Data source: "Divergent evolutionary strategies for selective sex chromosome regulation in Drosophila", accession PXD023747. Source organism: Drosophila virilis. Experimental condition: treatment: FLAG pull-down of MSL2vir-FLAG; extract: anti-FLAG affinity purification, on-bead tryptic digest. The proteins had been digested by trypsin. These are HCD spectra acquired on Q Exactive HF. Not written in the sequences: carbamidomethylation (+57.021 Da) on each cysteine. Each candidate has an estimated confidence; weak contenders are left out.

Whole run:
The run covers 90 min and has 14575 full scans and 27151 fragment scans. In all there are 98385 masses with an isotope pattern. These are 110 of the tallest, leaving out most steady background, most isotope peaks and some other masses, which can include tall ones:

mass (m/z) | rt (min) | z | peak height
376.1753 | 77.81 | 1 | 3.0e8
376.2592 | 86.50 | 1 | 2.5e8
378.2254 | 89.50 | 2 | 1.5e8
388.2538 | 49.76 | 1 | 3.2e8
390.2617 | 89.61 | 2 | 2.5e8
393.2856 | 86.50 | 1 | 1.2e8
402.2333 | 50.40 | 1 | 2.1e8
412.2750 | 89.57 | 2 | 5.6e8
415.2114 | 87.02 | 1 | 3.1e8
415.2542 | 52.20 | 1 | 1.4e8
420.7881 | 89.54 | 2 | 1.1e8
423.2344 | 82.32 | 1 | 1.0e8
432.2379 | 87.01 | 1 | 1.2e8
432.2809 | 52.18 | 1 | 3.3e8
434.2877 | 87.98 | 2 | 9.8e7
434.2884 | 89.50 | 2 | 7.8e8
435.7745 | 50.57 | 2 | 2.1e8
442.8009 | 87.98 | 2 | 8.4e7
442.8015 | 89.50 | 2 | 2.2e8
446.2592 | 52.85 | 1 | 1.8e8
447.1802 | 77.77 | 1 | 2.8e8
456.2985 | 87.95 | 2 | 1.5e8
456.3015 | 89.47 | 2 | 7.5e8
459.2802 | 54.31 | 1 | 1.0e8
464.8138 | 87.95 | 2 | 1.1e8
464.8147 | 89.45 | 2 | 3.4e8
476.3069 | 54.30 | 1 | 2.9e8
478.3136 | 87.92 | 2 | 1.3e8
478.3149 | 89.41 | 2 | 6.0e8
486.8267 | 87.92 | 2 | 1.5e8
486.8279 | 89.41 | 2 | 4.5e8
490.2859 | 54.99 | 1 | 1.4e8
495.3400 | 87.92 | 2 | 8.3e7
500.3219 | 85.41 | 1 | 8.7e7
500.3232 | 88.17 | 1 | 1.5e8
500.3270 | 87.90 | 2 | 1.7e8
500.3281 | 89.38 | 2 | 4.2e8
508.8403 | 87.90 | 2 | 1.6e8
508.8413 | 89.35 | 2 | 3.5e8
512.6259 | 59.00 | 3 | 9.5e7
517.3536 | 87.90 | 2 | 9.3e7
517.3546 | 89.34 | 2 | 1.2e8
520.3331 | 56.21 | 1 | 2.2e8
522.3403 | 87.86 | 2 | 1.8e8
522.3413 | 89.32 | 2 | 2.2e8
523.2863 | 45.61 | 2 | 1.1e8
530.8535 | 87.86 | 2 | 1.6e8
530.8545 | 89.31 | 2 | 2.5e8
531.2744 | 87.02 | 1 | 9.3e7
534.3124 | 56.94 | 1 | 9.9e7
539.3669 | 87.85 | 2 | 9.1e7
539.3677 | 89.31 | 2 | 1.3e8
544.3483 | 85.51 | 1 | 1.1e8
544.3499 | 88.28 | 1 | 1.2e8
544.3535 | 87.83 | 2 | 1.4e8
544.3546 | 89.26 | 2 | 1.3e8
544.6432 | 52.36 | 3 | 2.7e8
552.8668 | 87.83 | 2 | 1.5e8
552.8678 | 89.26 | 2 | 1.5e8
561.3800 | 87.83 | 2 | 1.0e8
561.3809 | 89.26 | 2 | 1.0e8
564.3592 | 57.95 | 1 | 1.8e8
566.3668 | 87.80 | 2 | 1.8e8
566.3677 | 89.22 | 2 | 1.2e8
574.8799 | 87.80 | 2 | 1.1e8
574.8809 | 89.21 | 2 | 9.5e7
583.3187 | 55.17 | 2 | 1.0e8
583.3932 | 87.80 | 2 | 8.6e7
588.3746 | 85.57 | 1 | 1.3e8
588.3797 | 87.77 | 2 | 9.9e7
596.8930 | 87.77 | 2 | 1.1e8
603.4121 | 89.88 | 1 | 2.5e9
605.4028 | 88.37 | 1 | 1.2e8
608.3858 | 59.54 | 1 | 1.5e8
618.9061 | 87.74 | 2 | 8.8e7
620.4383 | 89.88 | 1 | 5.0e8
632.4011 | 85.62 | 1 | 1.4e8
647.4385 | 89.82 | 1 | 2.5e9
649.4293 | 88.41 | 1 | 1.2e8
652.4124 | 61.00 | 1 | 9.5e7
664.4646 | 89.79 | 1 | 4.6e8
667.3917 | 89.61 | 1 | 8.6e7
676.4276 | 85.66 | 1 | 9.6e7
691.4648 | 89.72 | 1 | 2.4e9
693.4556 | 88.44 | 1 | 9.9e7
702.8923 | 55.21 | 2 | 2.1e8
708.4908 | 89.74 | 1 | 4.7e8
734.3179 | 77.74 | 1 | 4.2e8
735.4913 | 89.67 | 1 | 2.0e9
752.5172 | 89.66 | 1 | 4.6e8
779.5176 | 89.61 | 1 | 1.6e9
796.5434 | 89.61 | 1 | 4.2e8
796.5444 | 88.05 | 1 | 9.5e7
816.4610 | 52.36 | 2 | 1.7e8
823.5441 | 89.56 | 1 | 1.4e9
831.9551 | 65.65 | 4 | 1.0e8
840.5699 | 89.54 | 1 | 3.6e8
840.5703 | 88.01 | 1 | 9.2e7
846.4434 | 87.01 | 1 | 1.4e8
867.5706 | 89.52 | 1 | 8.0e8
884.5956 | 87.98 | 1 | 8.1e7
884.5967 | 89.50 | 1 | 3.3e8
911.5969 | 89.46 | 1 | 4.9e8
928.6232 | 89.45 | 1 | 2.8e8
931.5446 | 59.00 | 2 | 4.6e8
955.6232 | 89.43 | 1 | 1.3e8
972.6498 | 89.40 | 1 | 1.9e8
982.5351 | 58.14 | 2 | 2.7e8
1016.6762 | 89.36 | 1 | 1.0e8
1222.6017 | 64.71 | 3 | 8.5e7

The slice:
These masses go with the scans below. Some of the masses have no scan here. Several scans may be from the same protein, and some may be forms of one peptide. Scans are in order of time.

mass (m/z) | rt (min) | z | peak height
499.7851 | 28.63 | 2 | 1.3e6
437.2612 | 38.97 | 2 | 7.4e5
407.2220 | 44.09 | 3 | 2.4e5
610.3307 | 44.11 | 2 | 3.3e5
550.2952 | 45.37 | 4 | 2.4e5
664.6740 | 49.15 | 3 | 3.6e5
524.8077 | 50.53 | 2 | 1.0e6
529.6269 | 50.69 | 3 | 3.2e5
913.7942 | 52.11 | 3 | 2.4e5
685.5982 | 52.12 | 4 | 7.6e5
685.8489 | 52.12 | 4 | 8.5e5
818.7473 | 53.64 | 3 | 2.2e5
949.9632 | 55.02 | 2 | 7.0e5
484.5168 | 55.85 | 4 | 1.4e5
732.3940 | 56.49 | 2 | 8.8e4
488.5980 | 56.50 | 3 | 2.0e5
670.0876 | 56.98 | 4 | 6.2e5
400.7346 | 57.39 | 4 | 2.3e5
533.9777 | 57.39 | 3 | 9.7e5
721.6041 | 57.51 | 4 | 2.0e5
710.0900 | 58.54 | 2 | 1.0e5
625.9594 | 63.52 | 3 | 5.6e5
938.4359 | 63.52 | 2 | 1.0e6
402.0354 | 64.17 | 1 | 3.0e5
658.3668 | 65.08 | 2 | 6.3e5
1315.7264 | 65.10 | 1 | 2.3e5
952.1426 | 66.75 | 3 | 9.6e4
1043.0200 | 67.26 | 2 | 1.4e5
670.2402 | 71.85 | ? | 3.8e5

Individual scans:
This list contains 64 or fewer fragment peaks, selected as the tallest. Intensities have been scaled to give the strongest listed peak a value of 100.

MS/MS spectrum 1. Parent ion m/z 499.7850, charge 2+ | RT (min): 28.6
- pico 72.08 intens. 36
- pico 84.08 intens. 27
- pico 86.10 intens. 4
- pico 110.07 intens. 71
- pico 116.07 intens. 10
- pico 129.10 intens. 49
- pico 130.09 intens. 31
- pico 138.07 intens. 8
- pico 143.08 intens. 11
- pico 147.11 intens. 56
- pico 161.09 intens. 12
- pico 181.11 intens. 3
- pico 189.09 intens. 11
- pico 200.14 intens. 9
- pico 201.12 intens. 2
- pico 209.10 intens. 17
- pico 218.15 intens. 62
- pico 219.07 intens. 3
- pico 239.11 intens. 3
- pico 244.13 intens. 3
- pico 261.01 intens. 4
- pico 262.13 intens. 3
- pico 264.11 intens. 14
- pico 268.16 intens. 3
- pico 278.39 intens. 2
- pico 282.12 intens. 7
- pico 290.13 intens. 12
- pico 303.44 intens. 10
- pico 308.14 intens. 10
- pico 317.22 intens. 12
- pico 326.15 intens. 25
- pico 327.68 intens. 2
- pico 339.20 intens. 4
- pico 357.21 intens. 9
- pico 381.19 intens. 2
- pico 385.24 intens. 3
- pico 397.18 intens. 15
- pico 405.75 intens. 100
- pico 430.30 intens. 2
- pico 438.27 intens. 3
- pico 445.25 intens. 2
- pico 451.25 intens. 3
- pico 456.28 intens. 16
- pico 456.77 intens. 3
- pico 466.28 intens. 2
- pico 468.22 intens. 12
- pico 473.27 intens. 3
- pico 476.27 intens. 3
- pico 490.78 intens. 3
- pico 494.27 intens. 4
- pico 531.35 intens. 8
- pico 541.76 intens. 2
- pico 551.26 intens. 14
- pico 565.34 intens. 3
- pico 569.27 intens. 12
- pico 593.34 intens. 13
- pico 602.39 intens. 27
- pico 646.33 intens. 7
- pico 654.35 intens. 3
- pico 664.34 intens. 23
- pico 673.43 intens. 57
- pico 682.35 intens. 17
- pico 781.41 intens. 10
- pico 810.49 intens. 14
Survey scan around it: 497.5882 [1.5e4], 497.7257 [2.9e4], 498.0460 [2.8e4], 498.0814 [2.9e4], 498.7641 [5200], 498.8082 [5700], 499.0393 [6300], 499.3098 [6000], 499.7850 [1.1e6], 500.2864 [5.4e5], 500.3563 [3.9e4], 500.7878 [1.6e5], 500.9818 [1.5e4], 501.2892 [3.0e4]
Matched peaks: -
Candidate: unidentified

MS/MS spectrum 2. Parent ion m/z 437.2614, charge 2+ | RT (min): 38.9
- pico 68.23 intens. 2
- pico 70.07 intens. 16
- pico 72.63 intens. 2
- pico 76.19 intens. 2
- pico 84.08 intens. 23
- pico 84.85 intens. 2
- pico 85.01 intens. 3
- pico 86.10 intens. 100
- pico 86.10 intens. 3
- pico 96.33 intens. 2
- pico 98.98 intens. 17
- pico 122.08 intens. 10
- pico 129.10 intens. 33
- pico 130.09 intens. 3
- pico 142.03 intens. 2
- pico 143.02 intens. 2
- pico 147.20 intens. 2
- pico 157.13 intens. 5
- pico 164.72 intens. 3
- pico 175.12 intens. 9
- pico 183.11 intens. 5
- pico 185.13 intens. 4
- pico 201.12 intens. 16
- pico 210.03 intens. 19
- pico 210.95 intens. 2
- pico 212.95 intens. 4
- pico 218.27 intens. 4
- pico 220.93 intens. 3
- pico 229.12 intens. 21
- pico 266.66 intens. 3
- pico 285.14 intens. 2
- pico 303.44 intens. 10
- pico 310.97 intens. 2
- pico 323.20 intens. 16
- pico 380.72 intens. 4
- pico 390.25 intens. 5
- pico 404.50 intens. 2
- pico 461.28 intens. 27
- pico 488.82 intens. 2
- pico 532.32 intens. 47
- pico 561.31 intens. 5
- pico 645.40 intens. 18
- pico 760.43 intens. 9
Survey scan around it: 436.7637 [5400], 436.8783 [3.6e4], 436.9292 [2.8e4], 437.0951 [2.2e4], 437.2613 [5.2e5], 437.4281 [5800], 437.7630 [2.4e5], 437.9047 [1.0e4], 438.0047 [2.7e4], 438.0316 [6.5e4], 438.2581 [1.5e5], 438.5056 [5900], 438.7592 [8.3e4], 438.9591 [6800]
Matched peaks:
- 175.12: y1+
- 390.25: y3+
- 461.28: y4+
- 532.32: y5+
- 266.66: y5++
- 645.40: y6+
- 323.20: y6++
- 760.43: y7+
- 380.72: y7++
- 229.12: b2+
- 201.12: a2+
- 157.13: int. IA-CO
- 185.13: int. IA
- 84.08: imm K-NH3
- 86.10: imm L/I
Candidate: LDIAASKR [secure]

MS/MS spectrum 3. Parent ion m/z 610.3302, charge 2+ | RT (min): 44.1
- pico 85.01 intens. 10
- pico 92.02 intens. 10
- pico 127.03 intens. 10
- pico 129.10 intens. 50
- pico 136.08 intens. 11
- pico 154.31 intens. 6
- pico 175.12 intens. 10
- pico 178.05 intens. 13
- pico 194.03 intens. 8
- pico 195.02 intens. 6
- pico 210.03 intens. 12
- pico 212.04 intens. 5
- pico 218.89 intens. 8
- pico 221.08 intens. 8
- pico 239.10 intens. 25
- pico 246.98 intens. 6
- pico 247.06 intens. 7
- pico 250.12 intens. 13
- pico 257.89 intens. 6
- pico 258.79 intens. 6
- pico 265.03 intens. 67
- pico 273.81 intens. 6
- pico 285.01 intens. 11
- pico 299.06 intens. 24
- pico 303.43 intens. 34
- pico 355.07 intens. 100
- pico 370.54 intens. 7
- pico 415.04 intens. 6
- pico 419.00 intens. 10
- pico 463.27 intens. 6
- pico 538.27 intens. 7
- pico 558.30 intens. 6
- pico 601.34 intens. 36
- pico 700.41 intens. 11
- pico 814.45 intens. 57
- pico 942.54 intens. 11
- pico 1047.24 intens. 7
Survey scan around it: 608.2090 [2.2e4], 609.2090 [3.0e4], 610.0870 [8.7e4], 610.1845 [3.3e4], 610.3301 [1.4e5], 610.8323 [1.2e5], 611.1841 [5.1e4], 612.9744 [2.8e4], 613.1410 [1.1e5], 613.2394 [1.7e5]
Matched peaks:
- 175.12: y1+
- 601.34: y6+
- 700.41: y7+
- 814.45: y8+
- 942.54: y9+
- 250.12: a2+
- 136.08: imm Y
Candidate: NYKNVGNALAR [probable]

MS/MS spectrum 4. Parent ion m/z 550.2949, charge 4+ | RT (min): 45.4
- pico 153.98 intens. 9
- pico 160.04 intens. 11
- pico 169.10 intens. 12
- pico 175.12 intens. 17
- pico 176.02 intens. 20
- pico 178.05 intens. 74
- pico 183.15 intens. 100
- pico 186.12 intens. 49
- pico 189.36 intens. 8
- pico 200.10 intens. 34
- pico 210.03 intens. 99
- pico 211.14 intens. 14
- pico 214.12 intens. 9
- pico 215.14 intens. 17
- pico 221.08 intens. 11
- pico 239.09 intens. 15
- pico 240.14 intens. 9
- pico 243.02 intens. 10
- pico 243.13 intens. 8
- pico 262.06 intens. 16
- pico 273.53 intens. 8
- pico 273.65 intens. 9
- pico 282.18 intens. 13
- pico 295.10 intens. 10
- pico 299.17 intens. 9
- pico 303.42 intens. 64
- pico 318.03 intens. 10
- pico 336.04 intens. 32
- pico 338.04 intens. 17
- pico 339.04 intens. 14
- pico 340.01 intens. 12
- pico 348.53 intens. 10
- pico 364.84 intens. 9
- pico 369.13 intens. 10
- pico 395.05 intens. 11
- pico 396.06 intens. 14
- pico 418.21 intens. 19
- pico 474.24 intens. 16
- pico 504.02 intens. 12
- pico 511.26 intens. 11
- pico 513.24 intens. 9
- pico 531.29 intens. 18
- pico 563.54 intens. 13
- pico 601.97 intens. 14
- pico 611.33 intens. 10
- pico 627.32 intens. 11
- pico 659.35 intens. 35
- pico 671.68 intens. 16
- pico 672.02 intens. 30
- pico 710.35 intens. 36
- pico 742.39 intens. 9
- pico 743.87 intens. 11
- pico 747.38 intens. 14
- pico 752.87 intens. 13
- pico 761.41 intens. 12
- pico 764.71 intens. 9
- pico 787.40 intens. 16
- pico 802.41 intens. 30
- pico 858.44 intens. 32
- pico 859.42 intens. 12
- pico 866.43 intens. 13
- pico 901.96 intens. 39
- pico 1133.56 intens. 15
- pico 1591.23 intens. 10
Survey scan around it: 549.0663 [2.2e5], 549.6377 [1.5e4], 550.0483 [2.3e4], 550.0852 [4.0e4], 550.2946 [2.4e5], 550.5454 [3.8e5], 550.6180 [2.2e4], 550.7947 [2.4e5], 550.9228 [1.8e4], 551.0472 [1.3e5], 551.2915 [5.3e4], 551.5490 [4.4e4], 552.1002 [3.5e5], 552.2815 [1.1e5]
Matched peaks:
- 511.26: y4+
- 747.38: y6+
- 1133.56: y10+
- 752.87: y13++
- 802.41: y14++
- 866.43: y15++
- 901.96: y16++
- 671.68: y18+++
- 504.02: y18++++
- 186.12: b2+
- 743.87: y13-H2O++
- 169.10: b2-NH3+
- 672.02: y18+++ isotope
Candidate: GKPIAQVNEKTGVEHVYNSK [probable]

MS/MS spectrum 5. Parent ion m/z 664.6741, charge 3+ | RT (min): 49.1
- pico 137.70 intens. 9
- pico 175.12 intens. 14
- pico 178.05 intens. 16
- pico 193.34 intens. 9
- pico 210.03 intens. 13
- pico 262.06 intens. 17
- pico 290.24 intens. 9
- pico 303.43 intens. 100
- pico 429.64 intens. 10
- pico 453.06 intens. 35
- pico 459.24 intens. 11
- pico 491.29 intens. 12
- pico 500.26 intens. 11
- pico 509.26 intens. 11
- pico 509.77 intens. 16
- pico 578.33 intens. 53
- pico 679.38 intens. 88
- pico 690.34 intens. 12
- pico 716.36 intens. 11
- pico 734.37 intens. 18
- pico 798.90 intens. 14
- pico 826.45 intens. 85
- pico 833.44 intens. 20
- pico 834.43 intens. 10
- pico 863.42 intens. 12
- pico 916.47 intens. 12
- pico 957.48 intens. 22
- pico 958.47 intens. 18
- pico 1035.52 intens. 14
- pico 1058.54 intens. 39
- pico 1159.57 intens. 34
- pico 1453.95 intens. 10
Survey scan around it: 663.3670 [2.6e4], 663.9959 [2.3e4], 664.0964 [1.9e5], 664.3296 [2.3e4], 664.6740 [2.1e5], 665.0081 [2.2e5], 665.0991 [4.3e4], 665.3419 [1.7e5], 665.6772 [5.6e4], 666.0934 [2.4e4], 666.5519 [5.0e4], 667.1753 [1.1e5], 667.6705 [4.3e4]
Matched peaks:
- 175.12: y1+
- 491.29: y4+
- 578.33: y5+
- 679.38: y6+
- 826.45: y7+
- 957.48: y8+
- 1058.54: y9+
- 1159.57: y10+
- 734.37: b8+
- 833.44: b9+
- 1035.52: b11+
- 716.36: b8-H2O+
- 916.47: b10-H2O+
- 509.26: b11-H2O++
Candidate: KATGSTSTVTTMFTSTSKR [secure]

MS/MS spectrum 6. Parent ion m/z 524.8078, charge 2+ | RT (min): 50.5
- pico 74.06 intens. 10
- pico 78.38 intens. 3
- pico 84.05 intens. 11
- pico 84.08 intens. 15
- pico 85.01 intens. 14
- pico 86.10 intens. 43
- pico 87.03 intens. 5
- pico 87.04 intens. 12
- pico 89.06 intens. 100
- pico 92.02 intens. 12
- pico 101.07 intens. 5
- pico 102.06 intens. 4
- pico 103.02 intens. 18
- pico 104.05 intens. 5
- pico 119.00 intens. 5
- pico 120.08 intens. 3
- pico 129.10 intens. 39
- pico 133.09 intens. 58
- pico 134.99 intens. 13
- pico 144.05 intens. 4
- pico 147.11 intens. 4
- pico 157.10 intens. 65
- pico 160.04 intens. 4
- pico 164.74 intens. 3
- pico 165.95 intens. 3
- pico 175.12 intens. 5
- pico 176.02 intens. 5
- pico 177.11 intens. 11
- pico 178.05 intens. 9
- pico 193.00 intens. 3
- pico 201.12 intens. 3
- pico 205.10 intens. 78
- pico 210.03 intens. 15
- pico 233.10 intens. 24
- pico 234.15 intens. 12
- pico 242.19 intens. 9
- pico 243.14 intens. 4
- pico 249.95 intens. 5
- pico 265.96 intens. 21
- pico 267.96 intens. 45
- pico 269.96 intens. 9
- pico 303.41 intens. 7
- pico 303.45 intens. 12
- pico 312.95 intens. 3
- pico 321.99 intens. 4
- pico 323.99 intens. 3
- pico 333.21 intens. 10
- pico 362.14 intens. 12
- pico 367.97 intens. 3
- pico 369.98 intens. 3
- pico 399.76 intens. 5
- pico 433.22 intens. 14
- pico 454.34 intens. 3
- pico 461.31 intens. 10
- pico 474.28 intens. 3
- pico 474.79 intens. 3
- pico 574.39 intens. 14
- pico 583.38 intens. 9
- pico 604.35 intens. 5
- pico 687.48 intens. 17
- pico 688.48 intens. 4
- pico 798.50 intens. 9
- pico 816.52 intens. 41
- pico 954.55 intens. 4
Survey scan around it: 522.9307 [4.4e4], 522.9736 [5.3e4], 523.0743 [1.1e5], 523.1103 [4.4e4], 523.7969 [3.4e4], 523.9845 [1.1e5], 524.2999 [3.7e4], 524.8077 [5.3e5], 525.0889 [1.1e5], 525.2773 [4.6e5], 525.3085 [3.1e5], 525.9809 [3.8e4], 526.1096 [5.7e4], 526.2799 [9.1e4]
Matched peaks:
- 147.11: y1+
- 234.15: y2+
- 333.21: y3+
- 461.31: y4+
- 574.39: y5+
- 687.48: y6+
- 816.52: y7+
- 474.28: y8++
- 233.10: b2+
- 362.14: b3+
- 129.10: y1-H2O+
- 798.50: y7-H2O+
- 399.76: y7-H2O++
- 74.06: a1+
- 205.10: a2+
- 454.34: int. LLKV
- 84.05: imm E-H2O
- 84.08: imm K-NH3
- 86.10: imm L/I
- 102.06: imm E
- 104.05: imm M
Candidate: TMELLKVSK [secure]

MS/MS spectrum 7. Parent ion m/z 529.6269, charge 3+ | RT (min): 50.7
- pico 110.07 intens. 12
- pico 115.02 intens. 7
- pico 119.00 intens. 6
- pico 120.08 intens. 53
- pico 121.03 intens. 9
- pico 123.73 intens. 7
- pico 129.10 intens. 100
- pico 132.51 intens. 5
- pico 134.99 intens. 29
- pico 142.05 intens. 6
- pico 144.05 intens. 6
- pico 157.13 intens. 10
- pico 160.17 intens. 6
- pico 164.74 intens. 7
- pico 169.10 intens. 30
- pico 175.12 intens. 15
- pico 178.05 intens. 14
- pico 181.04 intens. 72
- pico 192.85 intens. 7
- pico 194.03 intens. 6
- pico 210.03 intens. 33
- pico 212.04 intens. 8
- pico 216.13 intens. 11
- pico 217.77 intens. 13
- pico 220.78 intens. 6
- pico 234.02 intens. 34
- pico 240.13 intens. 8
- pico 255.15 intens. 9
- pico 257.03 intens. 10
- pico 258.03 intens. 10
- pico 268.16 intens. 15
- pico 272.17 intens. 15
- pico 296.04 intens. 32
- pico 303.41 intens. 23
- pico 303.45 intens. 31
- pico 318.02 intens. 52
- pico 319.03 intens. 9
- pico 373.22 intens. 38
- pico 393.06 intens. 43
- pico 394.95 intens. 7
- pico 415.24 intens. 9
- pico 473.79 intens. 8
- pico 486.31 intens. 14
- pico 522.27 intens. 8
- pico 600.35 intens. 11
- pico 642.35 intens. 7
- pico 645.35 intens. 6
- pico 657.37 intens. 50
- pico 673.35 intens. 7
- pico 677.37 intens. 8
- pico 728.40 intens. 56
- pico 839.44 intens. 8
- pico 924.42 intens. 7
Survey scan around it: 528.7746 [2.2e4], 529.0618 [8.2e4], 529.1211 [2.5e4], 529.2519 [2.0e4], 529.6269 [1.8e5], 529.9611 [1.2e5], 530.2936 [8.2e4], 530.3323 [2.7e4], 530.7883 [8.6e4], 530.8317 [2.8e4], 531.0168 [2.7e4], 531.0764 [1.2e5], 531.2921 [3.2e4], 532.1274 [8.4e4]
Matched peaks:
- 175.12: y1+
- 272.17: y2+
- 373.22: y3+
- 486.31: y4+
- 600.35: y5+
- 657.37: y6+
- 728.40: y7+
- 216.13: b2+
- 255.15: y2-NH3+
- 839.44: y8-NH3+
- 677.37: y13-H2O++
- 268.16: int. PAV
- 415.24: int. PAVF
- 120.08: imm F
Candidate: SKPAVFTQAGNITPR [secure]

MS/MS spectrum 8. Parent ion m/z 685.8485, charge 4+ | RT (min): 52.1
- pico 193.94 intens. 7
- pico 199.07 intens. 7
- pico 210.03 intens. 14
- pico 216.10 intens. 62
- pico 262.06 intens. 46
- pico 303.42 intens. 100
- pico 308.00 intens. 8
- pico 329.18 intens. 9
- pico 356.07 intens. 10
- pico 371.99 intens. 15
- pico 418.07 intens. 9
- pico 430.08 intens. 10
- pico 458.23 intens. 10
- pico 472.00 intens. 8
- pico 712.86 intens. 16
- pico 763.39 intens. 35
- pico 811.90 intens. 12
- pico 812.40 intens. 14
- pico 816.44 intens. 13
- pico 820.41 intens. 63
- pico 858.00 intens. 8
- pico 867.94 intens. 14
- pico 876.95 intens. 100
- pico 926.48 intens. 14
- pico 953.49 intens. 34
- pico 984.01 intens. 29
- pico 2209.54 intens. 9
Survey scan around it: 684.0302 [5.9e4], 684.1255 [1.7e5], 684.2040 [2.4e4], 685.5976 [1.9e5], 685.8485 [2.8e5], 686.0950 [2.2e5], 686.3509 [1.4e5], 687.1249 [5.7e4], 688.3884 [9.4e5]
Matched peaks:
- 816.44: y6+
- 953.49: y7+
- 712.86: y11++
- 763.39: y12++
- 820.41: y13++
- 876.95: y14++
- 926.48: y15++
- 216.10: b2+
- 329.18: b3+
- 458.23: b4+
- 811.90: y13-NH3++
- 867.94: y14-H2O++
- 199.07: b2-NH3+
- 812.40: y13-NH3++ isotope
Candidate: SQLESTQNVLNTTQELHQQQKER with an M+1 precursor [probable]; alternatively SQLESTQN(deam)VLNTTQELHQQQKER [outside chance]
Either deamidation, or the instrument picked a heavier isotope.

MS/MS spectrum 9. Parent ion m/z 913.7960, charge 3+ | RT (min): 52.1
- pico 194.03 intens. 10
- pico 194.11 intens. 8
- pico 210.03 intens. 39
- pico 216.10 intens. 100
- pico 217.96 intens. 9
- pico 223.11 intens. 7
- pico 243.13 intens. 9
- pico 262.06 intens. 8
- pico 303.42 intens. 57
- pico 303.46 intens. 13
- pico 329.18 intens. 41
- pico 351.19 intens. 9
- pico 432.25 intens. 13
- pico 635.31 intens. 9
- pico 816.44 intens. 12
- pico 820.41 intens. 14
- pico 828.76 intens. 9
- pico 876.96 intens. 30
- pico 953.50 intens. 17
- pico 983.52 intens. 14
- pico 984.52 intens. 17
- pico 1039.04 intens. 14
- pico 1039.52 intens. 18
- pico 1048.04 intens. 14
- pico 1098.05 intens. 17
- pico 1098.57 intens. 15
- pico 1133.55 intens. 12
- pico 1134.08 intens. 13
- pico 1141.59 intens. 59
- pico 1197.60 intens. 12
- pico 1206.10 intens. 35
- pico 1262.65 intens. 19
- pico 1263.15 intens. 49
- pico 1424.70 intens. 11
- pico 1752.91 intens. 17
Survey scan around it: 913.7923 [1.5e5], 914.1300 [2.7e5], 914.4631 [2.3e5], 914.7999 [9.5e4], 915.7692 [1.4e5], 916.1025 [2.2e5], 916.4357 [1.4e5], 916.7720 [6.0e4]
Matched peaks:
- 432.25: y3+
- 816.44: y6+
- 953.50: y7+
- 1424.70: y11+
- 820.41: y13++
- 1752.91: y14+
- 876.96: y14++
- 983.52: y16++
- 1098.05: y18++
- 1141.59: y19++
- 1206.10: y20++
- 1262.65: y21++
- 216.10: b2+
- 329.18: b3+
- 1039.04: y17-NH3++
- 1197.60: y20-NH3++
- 243.13: int. LE
- 1263.15: y21++ isotope
Candidate: SQLESTQNVLNTTQELHQQQKER [secure]

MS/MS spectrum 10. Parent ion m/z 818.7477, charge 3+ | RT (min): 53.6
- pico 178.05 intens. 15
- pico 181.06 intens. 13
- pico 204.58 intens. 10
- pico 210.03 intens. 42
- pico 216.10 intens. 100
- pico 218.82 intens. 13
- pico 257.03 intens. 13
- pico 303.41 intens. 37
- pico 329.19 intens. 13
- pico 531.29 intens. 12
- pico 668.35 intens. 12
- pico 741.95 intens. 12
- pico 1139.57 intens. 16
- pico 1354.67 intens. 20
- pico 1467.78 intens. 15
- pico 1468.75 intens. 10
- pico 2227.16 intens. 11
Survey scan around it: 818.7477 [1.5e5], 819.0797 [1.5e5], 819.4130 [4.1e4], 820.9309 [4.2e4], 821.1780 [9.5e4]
Against scan 9, this peptide measures about 285.14 Da lighter. Shared peaks include scan 9's b2+ and b3+. Moved by the same mass: scan 9's y6+ to 531.29 (y4+ here), y7+ to 668.35 (y5+ here), y11+ to 1139.57 (y9+ here), y14+ to 1467.78 (y12+ here).
Matched peaks:
- 531.29: y4+
- 668.35: y5+
- 1139.57: y9+
- 1354.67: y11+
- 1467.78: y12+
- 216.10: b2+
- 329.19: b3+
Candidate: SQLESTQNVLNTTQELHQQQK [probable]

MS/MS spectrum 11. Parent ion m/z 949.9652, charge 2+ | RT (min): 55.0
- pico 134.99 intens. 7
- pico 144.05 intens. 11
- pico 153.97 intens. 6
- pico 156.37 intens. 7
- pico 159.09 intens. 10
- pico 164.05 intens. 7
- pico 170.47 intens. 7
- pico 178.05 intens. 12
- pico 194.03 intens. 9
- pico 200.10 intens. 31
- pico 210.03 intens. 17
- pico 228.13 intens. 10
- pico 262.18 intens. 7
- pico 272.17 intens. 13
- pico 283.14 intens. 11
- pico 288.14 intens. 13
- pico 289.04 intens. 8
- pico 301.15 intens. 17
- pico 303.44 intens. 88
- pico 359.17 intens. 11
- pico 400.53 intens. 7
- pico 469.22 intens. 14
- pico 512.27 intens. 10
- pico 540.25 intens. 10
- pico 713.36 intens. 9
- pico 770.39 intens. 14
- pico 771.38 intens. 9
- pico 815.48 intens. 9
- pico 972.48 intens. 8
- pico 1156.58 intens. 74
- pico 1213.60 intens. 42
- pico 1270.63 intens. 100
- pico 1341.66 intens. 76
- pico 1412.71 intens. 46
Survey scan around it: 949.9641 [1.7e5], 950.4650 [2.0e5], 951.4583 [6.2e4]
Matched peaks:
- 272.17: y2+
- 770.39: y8+
- 1156.58: y12+
- 1213.60: y13+
- 1270.63: y14+
- 1341.66: y15+
- 1412.71: y16+
- 200.10: b2+
- 301.15: b3+
- 283.14: b3-H2O+
- 469.22: b4-H2O+
- 540.25: b5-H2O+
- 288.14: int. TW
- 359.17: int. TWA
- 159.09: imm W
Candidate: AQTWAAGGPSTTGPVGGMPR [secure]

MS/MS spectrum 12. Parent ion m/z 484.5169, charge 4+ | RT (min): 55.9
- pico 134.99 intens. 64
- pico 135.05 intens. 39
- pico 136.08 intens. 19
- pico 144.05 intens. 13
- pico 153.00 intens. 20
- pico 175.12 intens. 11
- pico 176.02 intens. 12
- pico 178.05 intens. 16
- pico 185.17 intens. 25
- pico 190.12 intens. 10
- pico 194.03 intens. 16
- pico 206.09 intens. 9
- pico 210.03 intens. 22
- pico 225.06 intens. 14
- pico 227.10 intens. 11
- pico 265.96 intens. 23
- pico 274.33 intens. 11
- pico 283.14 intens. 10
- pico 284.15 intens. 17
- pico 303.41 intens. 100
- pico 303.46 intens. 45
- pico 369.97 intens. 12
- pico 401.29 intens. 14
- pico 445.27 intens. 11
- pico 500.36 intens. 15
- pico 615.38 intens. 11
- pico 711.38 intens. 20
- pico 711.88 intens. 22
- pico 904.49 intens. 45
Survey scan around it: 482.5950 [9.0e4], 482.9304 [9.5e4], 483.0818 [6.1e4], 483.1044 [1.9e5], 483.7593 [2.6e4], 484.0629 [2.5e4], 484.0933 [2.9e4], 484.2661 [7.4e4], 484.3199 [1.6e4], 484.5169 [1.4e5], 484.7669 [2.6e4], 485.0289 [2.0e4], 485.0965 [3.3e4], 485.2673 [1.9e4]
Matched peaks:
- 175.12: y1+
- 401.29: y3+
- 500.36: y4+
- 615.38: y5+
- 904.49: y8+
- 711.38: y12++
- 185.17: a2+
- 136.08: imm Y
- 711.88: y12++ isotope
Candidate: LVDGKPEYKGTMDVLLR with an M+1 precursor [probable]

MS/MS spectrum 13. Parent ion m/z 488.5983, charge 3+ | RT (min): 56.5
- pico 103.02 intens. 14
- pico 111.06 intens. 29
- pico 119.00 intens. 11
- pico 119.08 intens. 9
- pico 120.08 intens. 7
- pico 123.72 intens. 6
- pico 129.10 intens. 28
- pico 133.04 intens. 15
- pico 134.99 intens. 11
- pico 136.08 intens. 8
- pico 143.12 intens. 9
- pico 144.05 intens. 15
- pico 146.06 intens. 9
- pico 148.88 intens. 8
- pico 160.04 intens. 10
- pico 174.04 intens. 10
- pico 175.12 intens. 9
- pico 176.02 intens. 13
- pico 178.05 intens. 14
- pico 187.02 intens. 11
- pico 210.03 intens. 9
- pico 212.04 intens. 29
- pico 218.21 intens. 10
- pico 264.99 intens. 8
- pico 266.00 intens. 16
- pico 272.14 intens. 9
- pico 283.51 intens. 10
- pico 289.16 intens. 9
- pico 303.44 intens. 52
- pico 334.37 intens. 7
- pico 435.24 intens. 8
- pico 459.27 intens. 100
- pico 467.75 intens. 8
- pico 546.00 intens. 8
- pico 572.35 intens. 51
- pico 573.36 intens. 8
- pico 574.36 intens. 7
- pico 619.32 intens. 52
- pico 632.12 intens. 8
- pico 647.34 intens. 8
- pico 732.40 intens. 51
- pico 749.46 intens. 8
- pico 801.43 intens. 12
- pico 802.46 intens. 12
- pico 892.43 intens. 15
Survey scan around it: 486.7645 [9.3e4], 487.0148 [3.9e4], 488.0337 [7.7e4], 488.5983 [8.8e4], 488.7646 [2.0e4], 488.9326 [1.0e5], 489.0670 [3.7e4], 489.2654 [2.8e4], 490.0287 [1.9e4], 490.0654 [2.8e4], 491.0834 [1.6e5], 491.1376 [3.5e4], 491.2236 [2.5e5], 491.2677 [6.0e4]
Matched peaks:
- 175.12: y1+
- 289.16: y2+
- 459.27: y4+
- 572.35: y5+
- 647.34: y10++
- 619.32: b5+
- 732.40: b6+
- 892.43: b7+
- 272.14: y2-NH3+
- 143.12: a2+
- 133.04: imm C(cam)
- 136.08: imm Y
Candidate: AVRYELCIGLNR [secure]

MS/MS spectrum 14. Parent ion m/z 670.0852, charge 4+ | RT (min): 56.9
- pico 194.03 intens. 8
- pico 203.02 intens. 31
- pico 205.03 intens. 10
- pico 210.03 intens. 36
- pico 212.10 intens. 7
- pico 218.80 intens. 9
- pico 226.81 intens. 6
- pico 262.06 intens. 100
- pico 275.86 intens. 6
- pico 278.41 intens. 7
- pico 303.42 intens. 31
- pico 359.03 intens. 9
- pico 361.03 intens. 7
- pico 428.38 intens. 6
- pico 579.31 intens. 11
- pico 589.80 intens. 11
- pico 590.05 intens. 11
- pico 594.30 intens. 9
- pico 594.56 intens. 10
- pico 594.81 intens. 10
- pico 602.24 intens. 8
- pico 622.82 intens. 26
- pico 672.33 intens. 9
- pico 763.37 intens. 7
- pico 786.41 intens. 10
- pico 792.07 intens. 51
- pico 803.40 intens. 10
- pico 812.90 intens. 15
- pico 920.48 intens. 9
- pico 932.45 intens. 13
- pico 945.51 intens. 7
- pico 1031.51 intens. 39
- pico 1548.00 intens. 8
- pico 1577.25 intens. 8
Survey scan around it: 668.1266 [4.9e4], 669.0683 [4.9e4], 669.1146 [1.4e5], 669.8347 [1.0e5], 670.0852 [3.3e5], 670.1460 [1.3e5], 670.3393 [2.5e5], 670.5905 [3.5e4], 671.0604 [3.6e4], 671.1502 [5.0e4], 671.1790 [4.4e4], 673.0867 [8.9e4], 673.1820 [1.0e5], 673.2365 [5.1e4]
Matched peaks:
- 579.31: y5+
- 803.40: y7+
- 932.45: y8+
- 1031.51: y9+
- 763.37: y13++
- 812.90: y14++
- 792.07: y21+++
- 594.30: y21++++
- 594.56: y21++++ isotope
- 594.81: y21++++ 2nd isotope
Candidate: SSQPPNVQTIVEEHVVESHTTTTR with an M+1 precursor [uncertain]; alternatively SSQPPN(deam)VQTIVEEHVVESHTTTTR [outside chance]; alternatively SSQ(deam)PPNVQTIVEEHVVESHTTTTR [outside chance]; alternatively SSQPPNVQ(deam)TIVEEHVVESHTTTTR [outside chance]
Either deamidation, or the instrument picked a heavier isotope.

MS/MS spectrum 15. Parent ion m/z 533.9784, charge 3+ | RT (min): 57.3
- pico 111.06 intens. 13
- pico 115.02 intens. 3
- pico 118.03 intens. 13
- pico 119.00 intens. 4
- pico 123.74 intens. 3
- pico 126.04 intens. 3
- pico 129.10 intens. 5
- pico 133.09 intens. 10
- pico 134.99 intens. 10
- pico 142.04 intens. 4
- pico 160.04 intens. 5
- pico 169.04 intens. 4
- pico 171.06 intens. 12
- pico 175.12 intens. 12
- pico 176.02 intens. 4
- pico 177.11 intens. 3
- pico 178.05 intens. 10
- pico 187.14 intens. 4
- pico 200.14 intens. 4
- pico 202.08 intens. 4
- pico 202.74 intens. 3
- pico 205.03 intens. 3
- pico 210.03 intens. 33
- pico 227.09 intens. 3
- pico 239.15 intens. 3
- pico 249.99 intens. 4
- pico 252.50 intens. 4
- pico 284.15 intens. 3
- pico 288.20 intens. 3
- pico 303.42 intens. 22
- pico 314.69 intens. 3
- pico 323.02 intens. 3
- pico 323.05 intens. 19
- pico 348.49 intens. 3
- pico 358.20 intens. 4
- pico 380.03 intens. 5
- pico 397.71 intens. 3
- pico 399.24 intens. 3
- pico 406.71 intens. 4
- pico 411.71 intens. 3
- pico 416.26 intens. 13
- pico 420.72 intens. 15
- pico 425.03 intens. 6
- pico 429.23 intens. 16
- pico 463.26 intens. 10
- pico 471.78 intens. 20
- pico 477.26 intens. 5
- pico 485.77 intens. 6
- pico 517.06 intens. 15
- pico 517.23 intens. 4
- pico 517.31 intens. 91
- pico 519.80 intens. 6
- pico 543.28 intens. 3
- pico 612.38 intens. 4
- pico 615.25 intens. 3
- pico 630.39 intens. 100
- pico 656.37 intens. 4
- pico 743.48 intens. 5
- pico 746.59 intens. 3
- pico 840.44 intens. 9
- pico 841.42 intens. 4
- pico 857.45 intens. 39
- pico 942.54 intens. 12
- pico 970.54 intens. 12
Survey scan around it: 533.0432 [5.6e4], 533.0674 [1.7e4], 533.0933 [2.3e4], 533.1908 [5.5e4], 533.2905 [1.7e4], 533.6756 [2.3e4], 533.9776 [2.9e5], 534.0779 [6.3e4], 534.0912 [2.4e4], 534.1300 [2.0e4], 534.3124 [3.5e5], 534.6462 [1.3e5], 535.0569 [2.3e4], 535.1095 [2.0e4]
Matched peaks:
- 175.12: y1+
- 288.20: y2+
- 416.26: y3+
- 517.31: y4+
- 630.39: y5+
- 743.48: y6+
- 543.28: b4+
- 656.37: b5+
- 857.45: b7+
- 429.23: b7++
- 970.54: b8+
- 485.77: b8++
- 399.24: y3-NH3+
- 612.38: y5-H2O+
- 420.72: b7-NH3++
- 477.26: b8-NH3++
- 942.54: a8+
- 202.08: int. SN
Candidate: KREELSNILTQLR [secure]

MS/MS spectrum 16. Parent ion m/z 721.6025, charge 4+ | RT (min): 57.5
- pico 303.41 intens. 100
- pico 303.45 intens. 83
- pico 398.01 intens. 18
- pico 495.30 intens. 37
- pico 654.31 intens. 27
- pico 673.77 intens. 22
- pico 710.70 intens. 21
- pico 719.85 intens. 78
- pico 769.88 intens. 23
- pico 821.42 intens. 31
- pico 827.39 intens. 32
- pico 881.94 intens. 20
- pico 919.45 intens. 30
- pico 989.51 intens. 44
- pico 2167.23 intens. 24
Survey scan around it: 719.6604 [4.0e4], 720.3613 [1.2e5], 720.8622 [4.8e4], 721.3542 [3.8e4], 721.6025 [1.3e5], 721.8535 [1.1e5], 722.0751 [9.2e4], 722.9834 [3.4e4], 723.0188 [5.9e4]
Matched peaks:
- 821.42: y6+
- 989.51: y8+
- 654.31: b11++
- 719.85: b12++
Candidate: SLENHNERVDIMVNQNPAQEEFIR with an M+1 precursor [uncertain]

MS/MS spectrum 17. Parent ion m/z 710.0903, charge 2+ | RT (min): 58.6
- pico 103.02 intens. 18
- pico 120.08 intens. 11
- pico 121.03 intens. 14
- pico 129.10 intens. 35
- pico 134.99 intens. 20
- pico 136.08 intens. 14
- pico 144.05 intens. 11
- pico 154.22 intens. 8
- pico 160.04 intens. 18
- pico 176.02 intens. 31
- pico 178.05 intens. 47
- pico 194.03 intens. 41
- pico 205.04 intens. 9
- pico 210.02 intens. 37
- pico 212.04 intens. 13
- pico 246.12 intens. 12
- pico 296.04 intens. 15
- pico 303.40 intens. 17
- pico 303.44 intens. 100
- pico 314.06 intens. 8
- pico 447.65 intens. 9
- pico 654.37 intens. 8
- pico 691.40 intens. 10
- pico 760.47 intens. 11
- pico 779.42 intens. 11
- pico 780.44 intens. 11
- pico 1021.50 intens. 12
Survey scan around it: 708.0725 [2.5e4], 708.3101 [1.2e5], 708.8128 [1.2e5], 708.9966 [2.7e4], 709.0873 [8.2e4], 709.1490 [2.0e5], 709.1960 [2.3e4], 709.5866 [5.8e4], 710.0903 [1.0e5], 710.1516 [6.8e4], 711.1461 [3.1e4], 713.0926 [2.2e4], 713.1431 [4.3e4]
Matched peaks: -
Candidate: no reliable match

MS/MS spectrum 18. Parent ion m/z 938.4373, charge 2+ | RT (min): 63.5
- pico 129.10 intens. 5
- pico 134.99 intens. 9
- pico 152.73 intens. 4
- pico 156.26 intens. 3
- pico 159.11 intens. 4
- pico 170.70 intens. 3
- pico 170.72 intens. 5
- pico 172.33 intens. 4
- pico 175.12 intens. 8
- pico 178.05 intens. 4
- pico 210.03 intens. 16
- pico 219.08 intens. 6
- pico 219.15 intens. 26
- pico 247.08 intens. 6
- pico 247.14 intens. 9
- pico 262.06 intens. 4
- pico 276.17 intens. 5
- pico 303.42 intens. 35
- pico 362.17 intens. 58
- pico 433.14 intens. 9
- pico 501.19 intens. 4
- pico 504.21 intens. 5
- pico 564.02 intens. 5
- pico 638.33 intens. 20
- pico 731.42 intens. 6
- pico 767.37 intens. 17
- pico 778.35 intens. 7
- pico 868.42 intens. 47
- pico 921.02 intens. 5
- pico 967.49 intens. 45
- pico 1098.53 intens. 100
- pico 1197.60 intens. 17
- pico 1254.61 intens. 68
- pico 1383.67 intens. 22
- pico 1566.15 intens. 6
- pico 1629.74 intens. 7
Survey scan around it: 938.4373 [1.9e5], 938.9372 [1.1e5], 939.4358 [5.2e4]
Matched peaks:
- 175.12: y1+
- 276.17: y2+
- 638.33: y5+
- 767.37: y6+
- 868.42: y7+
- 967.49: y8+
- 1098.53: y9+
- 1197.60: y10+
- 1254.61: y11+
- 1383.67: y12+
- 1629.74: y14+
- 247.14: b2+
- 362.17: b3+
- 778.35: b7+
- 219.15: a2+
- 219.08: int. DM-CO
- 247.08: int. DM
- 433.14: int. DMEG
Candidate: FVDMEGVMVTEAQYTR [secure]

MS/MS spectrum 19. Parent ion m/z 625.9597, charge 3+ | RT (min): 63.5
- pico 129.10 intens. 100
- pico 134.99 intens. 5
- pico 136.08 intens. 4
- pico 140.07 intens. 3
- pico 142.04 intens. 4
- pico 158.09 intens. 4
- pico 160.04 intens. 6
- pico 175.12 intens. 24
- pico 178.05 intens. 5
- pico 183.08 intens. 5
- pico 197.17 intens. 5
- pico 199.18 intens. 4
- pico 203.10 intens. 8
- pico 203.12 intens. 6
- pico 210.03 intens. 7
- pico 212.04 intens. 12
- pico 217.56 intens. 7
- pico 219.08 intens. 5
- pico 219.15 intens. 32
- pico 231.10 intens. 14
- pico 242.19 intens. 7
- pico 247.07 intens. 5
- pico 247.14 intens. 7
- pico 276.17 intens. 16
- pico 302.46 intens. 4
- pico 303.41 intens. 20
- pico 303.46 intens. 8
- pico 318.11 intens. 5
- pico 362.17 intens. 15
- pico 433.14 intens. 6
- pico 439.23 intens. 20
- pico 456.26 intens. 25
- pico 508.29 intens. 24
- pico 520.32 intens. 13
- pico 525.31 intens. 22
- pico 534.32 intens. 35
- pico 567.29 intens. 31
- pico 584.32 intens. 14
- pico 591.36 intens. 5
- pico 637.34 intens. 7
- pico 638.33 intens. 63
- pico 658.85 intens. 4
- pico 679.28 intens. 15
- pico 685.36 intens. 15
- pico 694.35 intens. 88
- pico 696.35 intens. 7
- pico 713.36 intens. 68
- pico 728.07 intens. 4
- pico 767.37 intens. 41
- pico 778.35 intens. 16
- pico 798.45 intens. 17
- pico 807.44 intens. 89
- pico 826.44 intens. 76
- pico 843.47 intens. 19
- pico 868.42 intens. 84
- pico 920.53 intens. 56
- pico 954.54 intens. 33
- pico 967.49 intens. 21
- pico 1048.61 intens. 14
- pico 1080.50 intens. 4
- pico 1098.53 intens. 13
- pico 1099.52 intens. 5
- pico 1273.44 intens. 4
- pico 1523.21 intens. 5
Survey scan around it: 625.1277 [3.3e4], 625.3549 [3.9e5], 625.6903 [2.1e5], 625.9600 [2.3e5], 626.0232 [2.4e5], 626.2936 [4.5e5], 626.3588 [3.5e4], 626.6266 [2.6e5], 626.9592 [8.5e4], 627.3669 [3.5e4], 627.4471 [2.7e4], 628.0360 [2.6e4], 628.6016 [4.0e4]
Same neutral mass as scan 18, at another charge and at about the same time. The peaks in common include scan 18's b7+, y1+, y2+, y5+, y6+, y7+, y8+ and y9+.
Matched peaks:
- 175.12: y1+
- 276.17: y2+
- 439.23: y3+
- 567.29: y4+
- 638.33: y5+
- 767.37: y6+
- 868.42: y7+
- 967.49: y8+
- 1098.53: y9+
- 247.14: b2+
- 362.17: b3+
- 679.28: b6+
- 778.35: b7+
- 158.09: y1-NH3+
- 219.15: a2+
- 318.11: int. MEG
- 433.14: int. DMEG
- 136.08: imm Y
Candidate: FVDMEGVMVTEAQYTR [secure]

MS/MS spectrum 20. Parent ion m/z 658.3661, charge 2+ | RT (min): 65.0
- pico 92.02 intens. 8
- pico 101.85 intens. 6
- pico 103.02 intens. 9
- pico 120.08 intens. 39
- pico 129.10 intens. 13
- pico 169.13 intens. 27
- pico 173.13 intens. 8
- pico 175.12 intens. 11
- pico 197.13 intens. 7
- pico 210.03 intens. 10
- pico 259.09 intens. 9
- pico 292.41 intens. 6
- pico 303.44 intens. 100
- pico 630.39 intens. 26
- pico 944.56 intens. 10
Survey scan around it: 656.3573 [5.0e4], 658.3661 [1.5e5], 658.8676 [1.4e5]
Against scan 15, this peptide measures about 284.20 Da lighter. Shared peaks include scan 15's y1+ and y5+. Moved by the same mass: scan 15's b4+ to 259.09 (b2+ here).
Matched peaks:
- 175.12: y1+
- 630.39: y5+
- 944.56: y8+
- 259.09: b2+
Candidate: EELSNILTQLR [probable]

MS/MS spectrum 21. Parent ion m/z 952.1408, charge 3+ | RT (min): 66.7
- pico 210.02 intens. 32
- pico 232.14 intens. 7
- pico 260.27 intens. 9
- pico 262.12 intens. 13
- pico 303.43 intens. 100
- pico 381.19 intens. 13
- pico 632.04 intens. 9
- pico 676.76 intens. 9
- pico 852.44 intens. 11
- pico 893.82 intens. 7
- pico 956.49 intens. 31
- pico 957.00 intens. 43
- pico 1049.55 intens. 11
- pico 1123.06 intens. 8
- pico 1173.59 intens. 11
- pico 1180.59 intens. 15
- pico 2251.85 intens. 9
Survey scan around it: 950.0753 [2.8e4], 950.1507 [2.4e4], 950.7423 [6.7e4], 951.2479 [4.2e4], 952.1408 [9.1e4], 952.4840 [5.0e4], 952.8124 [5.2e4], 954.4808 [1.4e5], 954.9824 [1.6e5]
Matched peaks:
- 232.14: y2+
- 852.44: y8+
- 1180.59: y11+
- 956.49: y18++
- 1123.06: y21++
- 1173.59: y22++
- 262.12: b3+
Candidate: GFGFVTFADPANVNHVLQSGPHTLDGR with an M+1 precursor [probable]

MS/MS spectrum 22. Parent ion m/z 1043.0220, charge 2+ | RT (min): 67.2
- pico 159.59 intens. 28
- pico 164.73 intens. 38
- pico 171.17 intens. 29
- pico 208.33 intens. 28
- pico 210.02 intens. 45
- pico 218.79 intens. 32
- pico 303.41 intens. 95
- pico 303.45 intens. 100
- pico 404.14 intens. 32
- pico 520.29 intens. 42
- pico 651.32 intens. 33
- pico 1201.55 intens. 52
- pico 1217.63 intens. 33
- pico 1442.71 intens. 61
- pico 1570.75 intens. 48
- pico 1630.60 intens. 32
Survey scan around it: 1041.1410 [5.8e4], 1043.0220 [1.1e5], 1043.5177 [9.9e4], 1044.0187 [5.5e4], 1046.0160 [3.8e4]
Matched peaks:
- 520.29: y4+
- 651.32: y5+
- 1201.55: y10+
- 1442.71: y12+
- 1570.75: y13+
Candidate: IAAMQQLQSFSTQMPFTR [probable]

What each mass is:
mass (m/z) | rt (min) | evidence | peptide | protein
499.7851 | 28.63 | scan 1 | unknown | -
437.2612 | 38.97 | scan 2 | LDIAASKR | Nuclear nucleic acid-binding protein C1D (B4MCF6)
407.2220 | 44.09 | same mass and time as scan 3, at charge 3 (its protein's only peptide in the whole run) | NYKNVGNALAR | Mitochondrial 2-oxoglutarate/malate carrier protein (B4M5M9) (rests on one peptide)
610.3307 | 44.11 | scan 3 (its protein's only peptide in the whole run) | NYKNVGNALAR | Mitochondrial 2-oxoglutarate/malate carrier protein (B4M5M9) (rests on one peptide)
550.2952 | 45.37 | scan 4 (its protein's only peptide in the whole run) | GKPIAQVNEKTGVEHVYNSK | Protein LLP homolog (B4LGW2) (rests on one peptide)
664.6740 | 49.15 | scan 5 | KATGSTSTVTTMFTSTSKR | SUN domain-containing protein (A0A0Q9WGN0)
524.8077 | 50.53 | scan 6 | TMELLKVSK | 60S ribosomal protein L36 (B4MEG0)
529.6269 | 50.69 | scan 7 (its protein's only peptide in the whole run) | SKPAVFTQAGNITPR | Cell division cycle protein 27 homolog (B4LFV5) (rests on one peptide)
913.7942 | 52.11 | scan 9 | SQLESTQNVLNTTQELHQQQKER | SUN domain-containing protein (A0A0Q9WGN0)
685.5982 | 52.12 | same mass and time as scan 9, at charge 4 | SQLESTQNVLNTTQELHQQQKER | SUN domain-containing protein (A0A0Q9WGN0)
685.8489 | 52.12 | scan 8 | SQLESTQNVLNTTQELHQQQKER with an M+1 precursor | SUN domain-containing protein (A0A0Q9WGN0)
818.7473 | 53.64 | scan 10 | SQLESTQNVLNTTQELHQQQK | SUN domain-containing protein (A0A0Q9WGN0)
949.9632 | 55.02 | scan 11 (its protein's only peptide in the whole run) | AQTWAAGGPSTTGPVGGMPR | RRM domain-containing protein (B4LRP0) (rests on one peptide)
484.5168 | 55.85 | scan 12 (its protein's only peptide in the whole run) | LVDGKPEYKGTMDVLLR with an M+1 precursor | Mitochondrial 2-oxoglutarate/malate carrier protein (B4M5M9) (rests on one peptide)
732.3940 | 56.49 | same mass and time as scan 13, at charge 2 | AVRYELCIGLNR | 60S ribosomal protein L36 (B4MEG0)
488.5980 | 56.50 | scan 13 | AVRYELCIGLNR | 60S ribosomal protein L36 (B4MEG0)
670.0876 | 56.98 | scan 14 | SSQPPNVQTIVEEHVVESHTTTTR with an M+1 precursor (uncertain) | SUN domain-containing protein (A0A0Q9WGN0)
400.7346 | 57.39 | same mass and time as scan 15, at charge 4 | KREELSNILTQLR | 60S ribosomal protein L36 (B4MEG0)
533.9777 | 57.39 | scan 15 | KREELSNILTQLR | 60S ribosomal protein L36 (B4MEG0)
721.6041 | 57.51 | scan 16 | SLENHNERVDIMVNQNPAQEEFIR with an M+1 precursor (uncertain) | SUN domain-containing protein (A0A0Q9WGN0), if the peptide is right
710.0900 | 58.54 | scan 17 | unknown | -
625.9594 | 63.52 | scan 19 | FVDMEGVMVTEAQYTR | Nuclear nucleic acid-binding protein C1D (B4MCF6)
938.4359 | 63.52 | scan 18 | FVDMEGVMVTEAQYTR | Nuclear nucleic acid-binding protein C1D (B4MCF6)
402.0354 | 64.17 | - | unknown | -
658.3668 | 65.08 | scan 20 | EELSNILTQLR | 60S ribosomal protein L36 (B4MEG0)
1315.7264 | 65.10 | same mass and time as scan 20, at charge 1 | EELSNILTQLR | 60S ribosomal protein L36 (B4MEG0)
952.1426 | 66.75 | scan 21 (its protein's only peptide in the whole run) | GFGFVTFADPANVNHVLQSGPHTLDGR with an M+1 precursor | RRM domain-containing protein (B4LRP0) (rests on one peptide)
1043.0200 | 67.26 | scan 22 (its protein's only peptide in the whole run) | IAAMQQLQSFSTQMPFTR | Uncharacterized protein, isoform A (B4LK40) (rests on one peptide)
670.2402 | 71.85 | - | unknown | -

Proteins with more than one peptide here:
- Scans 2, 18 and 19: 2 peptides of Nuclear nucleic acid-binding protein C1D (Dvir\GJ18423, B4MCF6). These scans cover residues 118-125 and 135-150 of its 164 residues.
- Scans 3 and 12: 2 peptides of Mitochondrial 2-oxoglutarate/malate carrier protein (Dvir\GJ10609, B4M5M9). These scans cover residues 153-163 and 246-262 of its 315 residues.
- Scans 5, 8, 9, 10 and 14: 4 peptides of SUN domain-containing protein (Dvir\GJ22183, A0A0Q9WGN0). These scans cover residues 46-69, 108-126 and 143-165 of its 996 residues. Scan 16 may belong here too.
- Scans 6, 13, 15 and 20: 4 peptides of 60S ribosomal protein L36 (Dvir\GJ14783, B4MEG0). These scans cover residues 2-13, 67-75 and 96-108 of its 115 residues.
- Scans 11 and 21: 2 peptides of RRM domain-containing protein (Dvir\GJ21323, B4LRP0). These scans cover residues 49-75 and 339-358 of its 421 residues.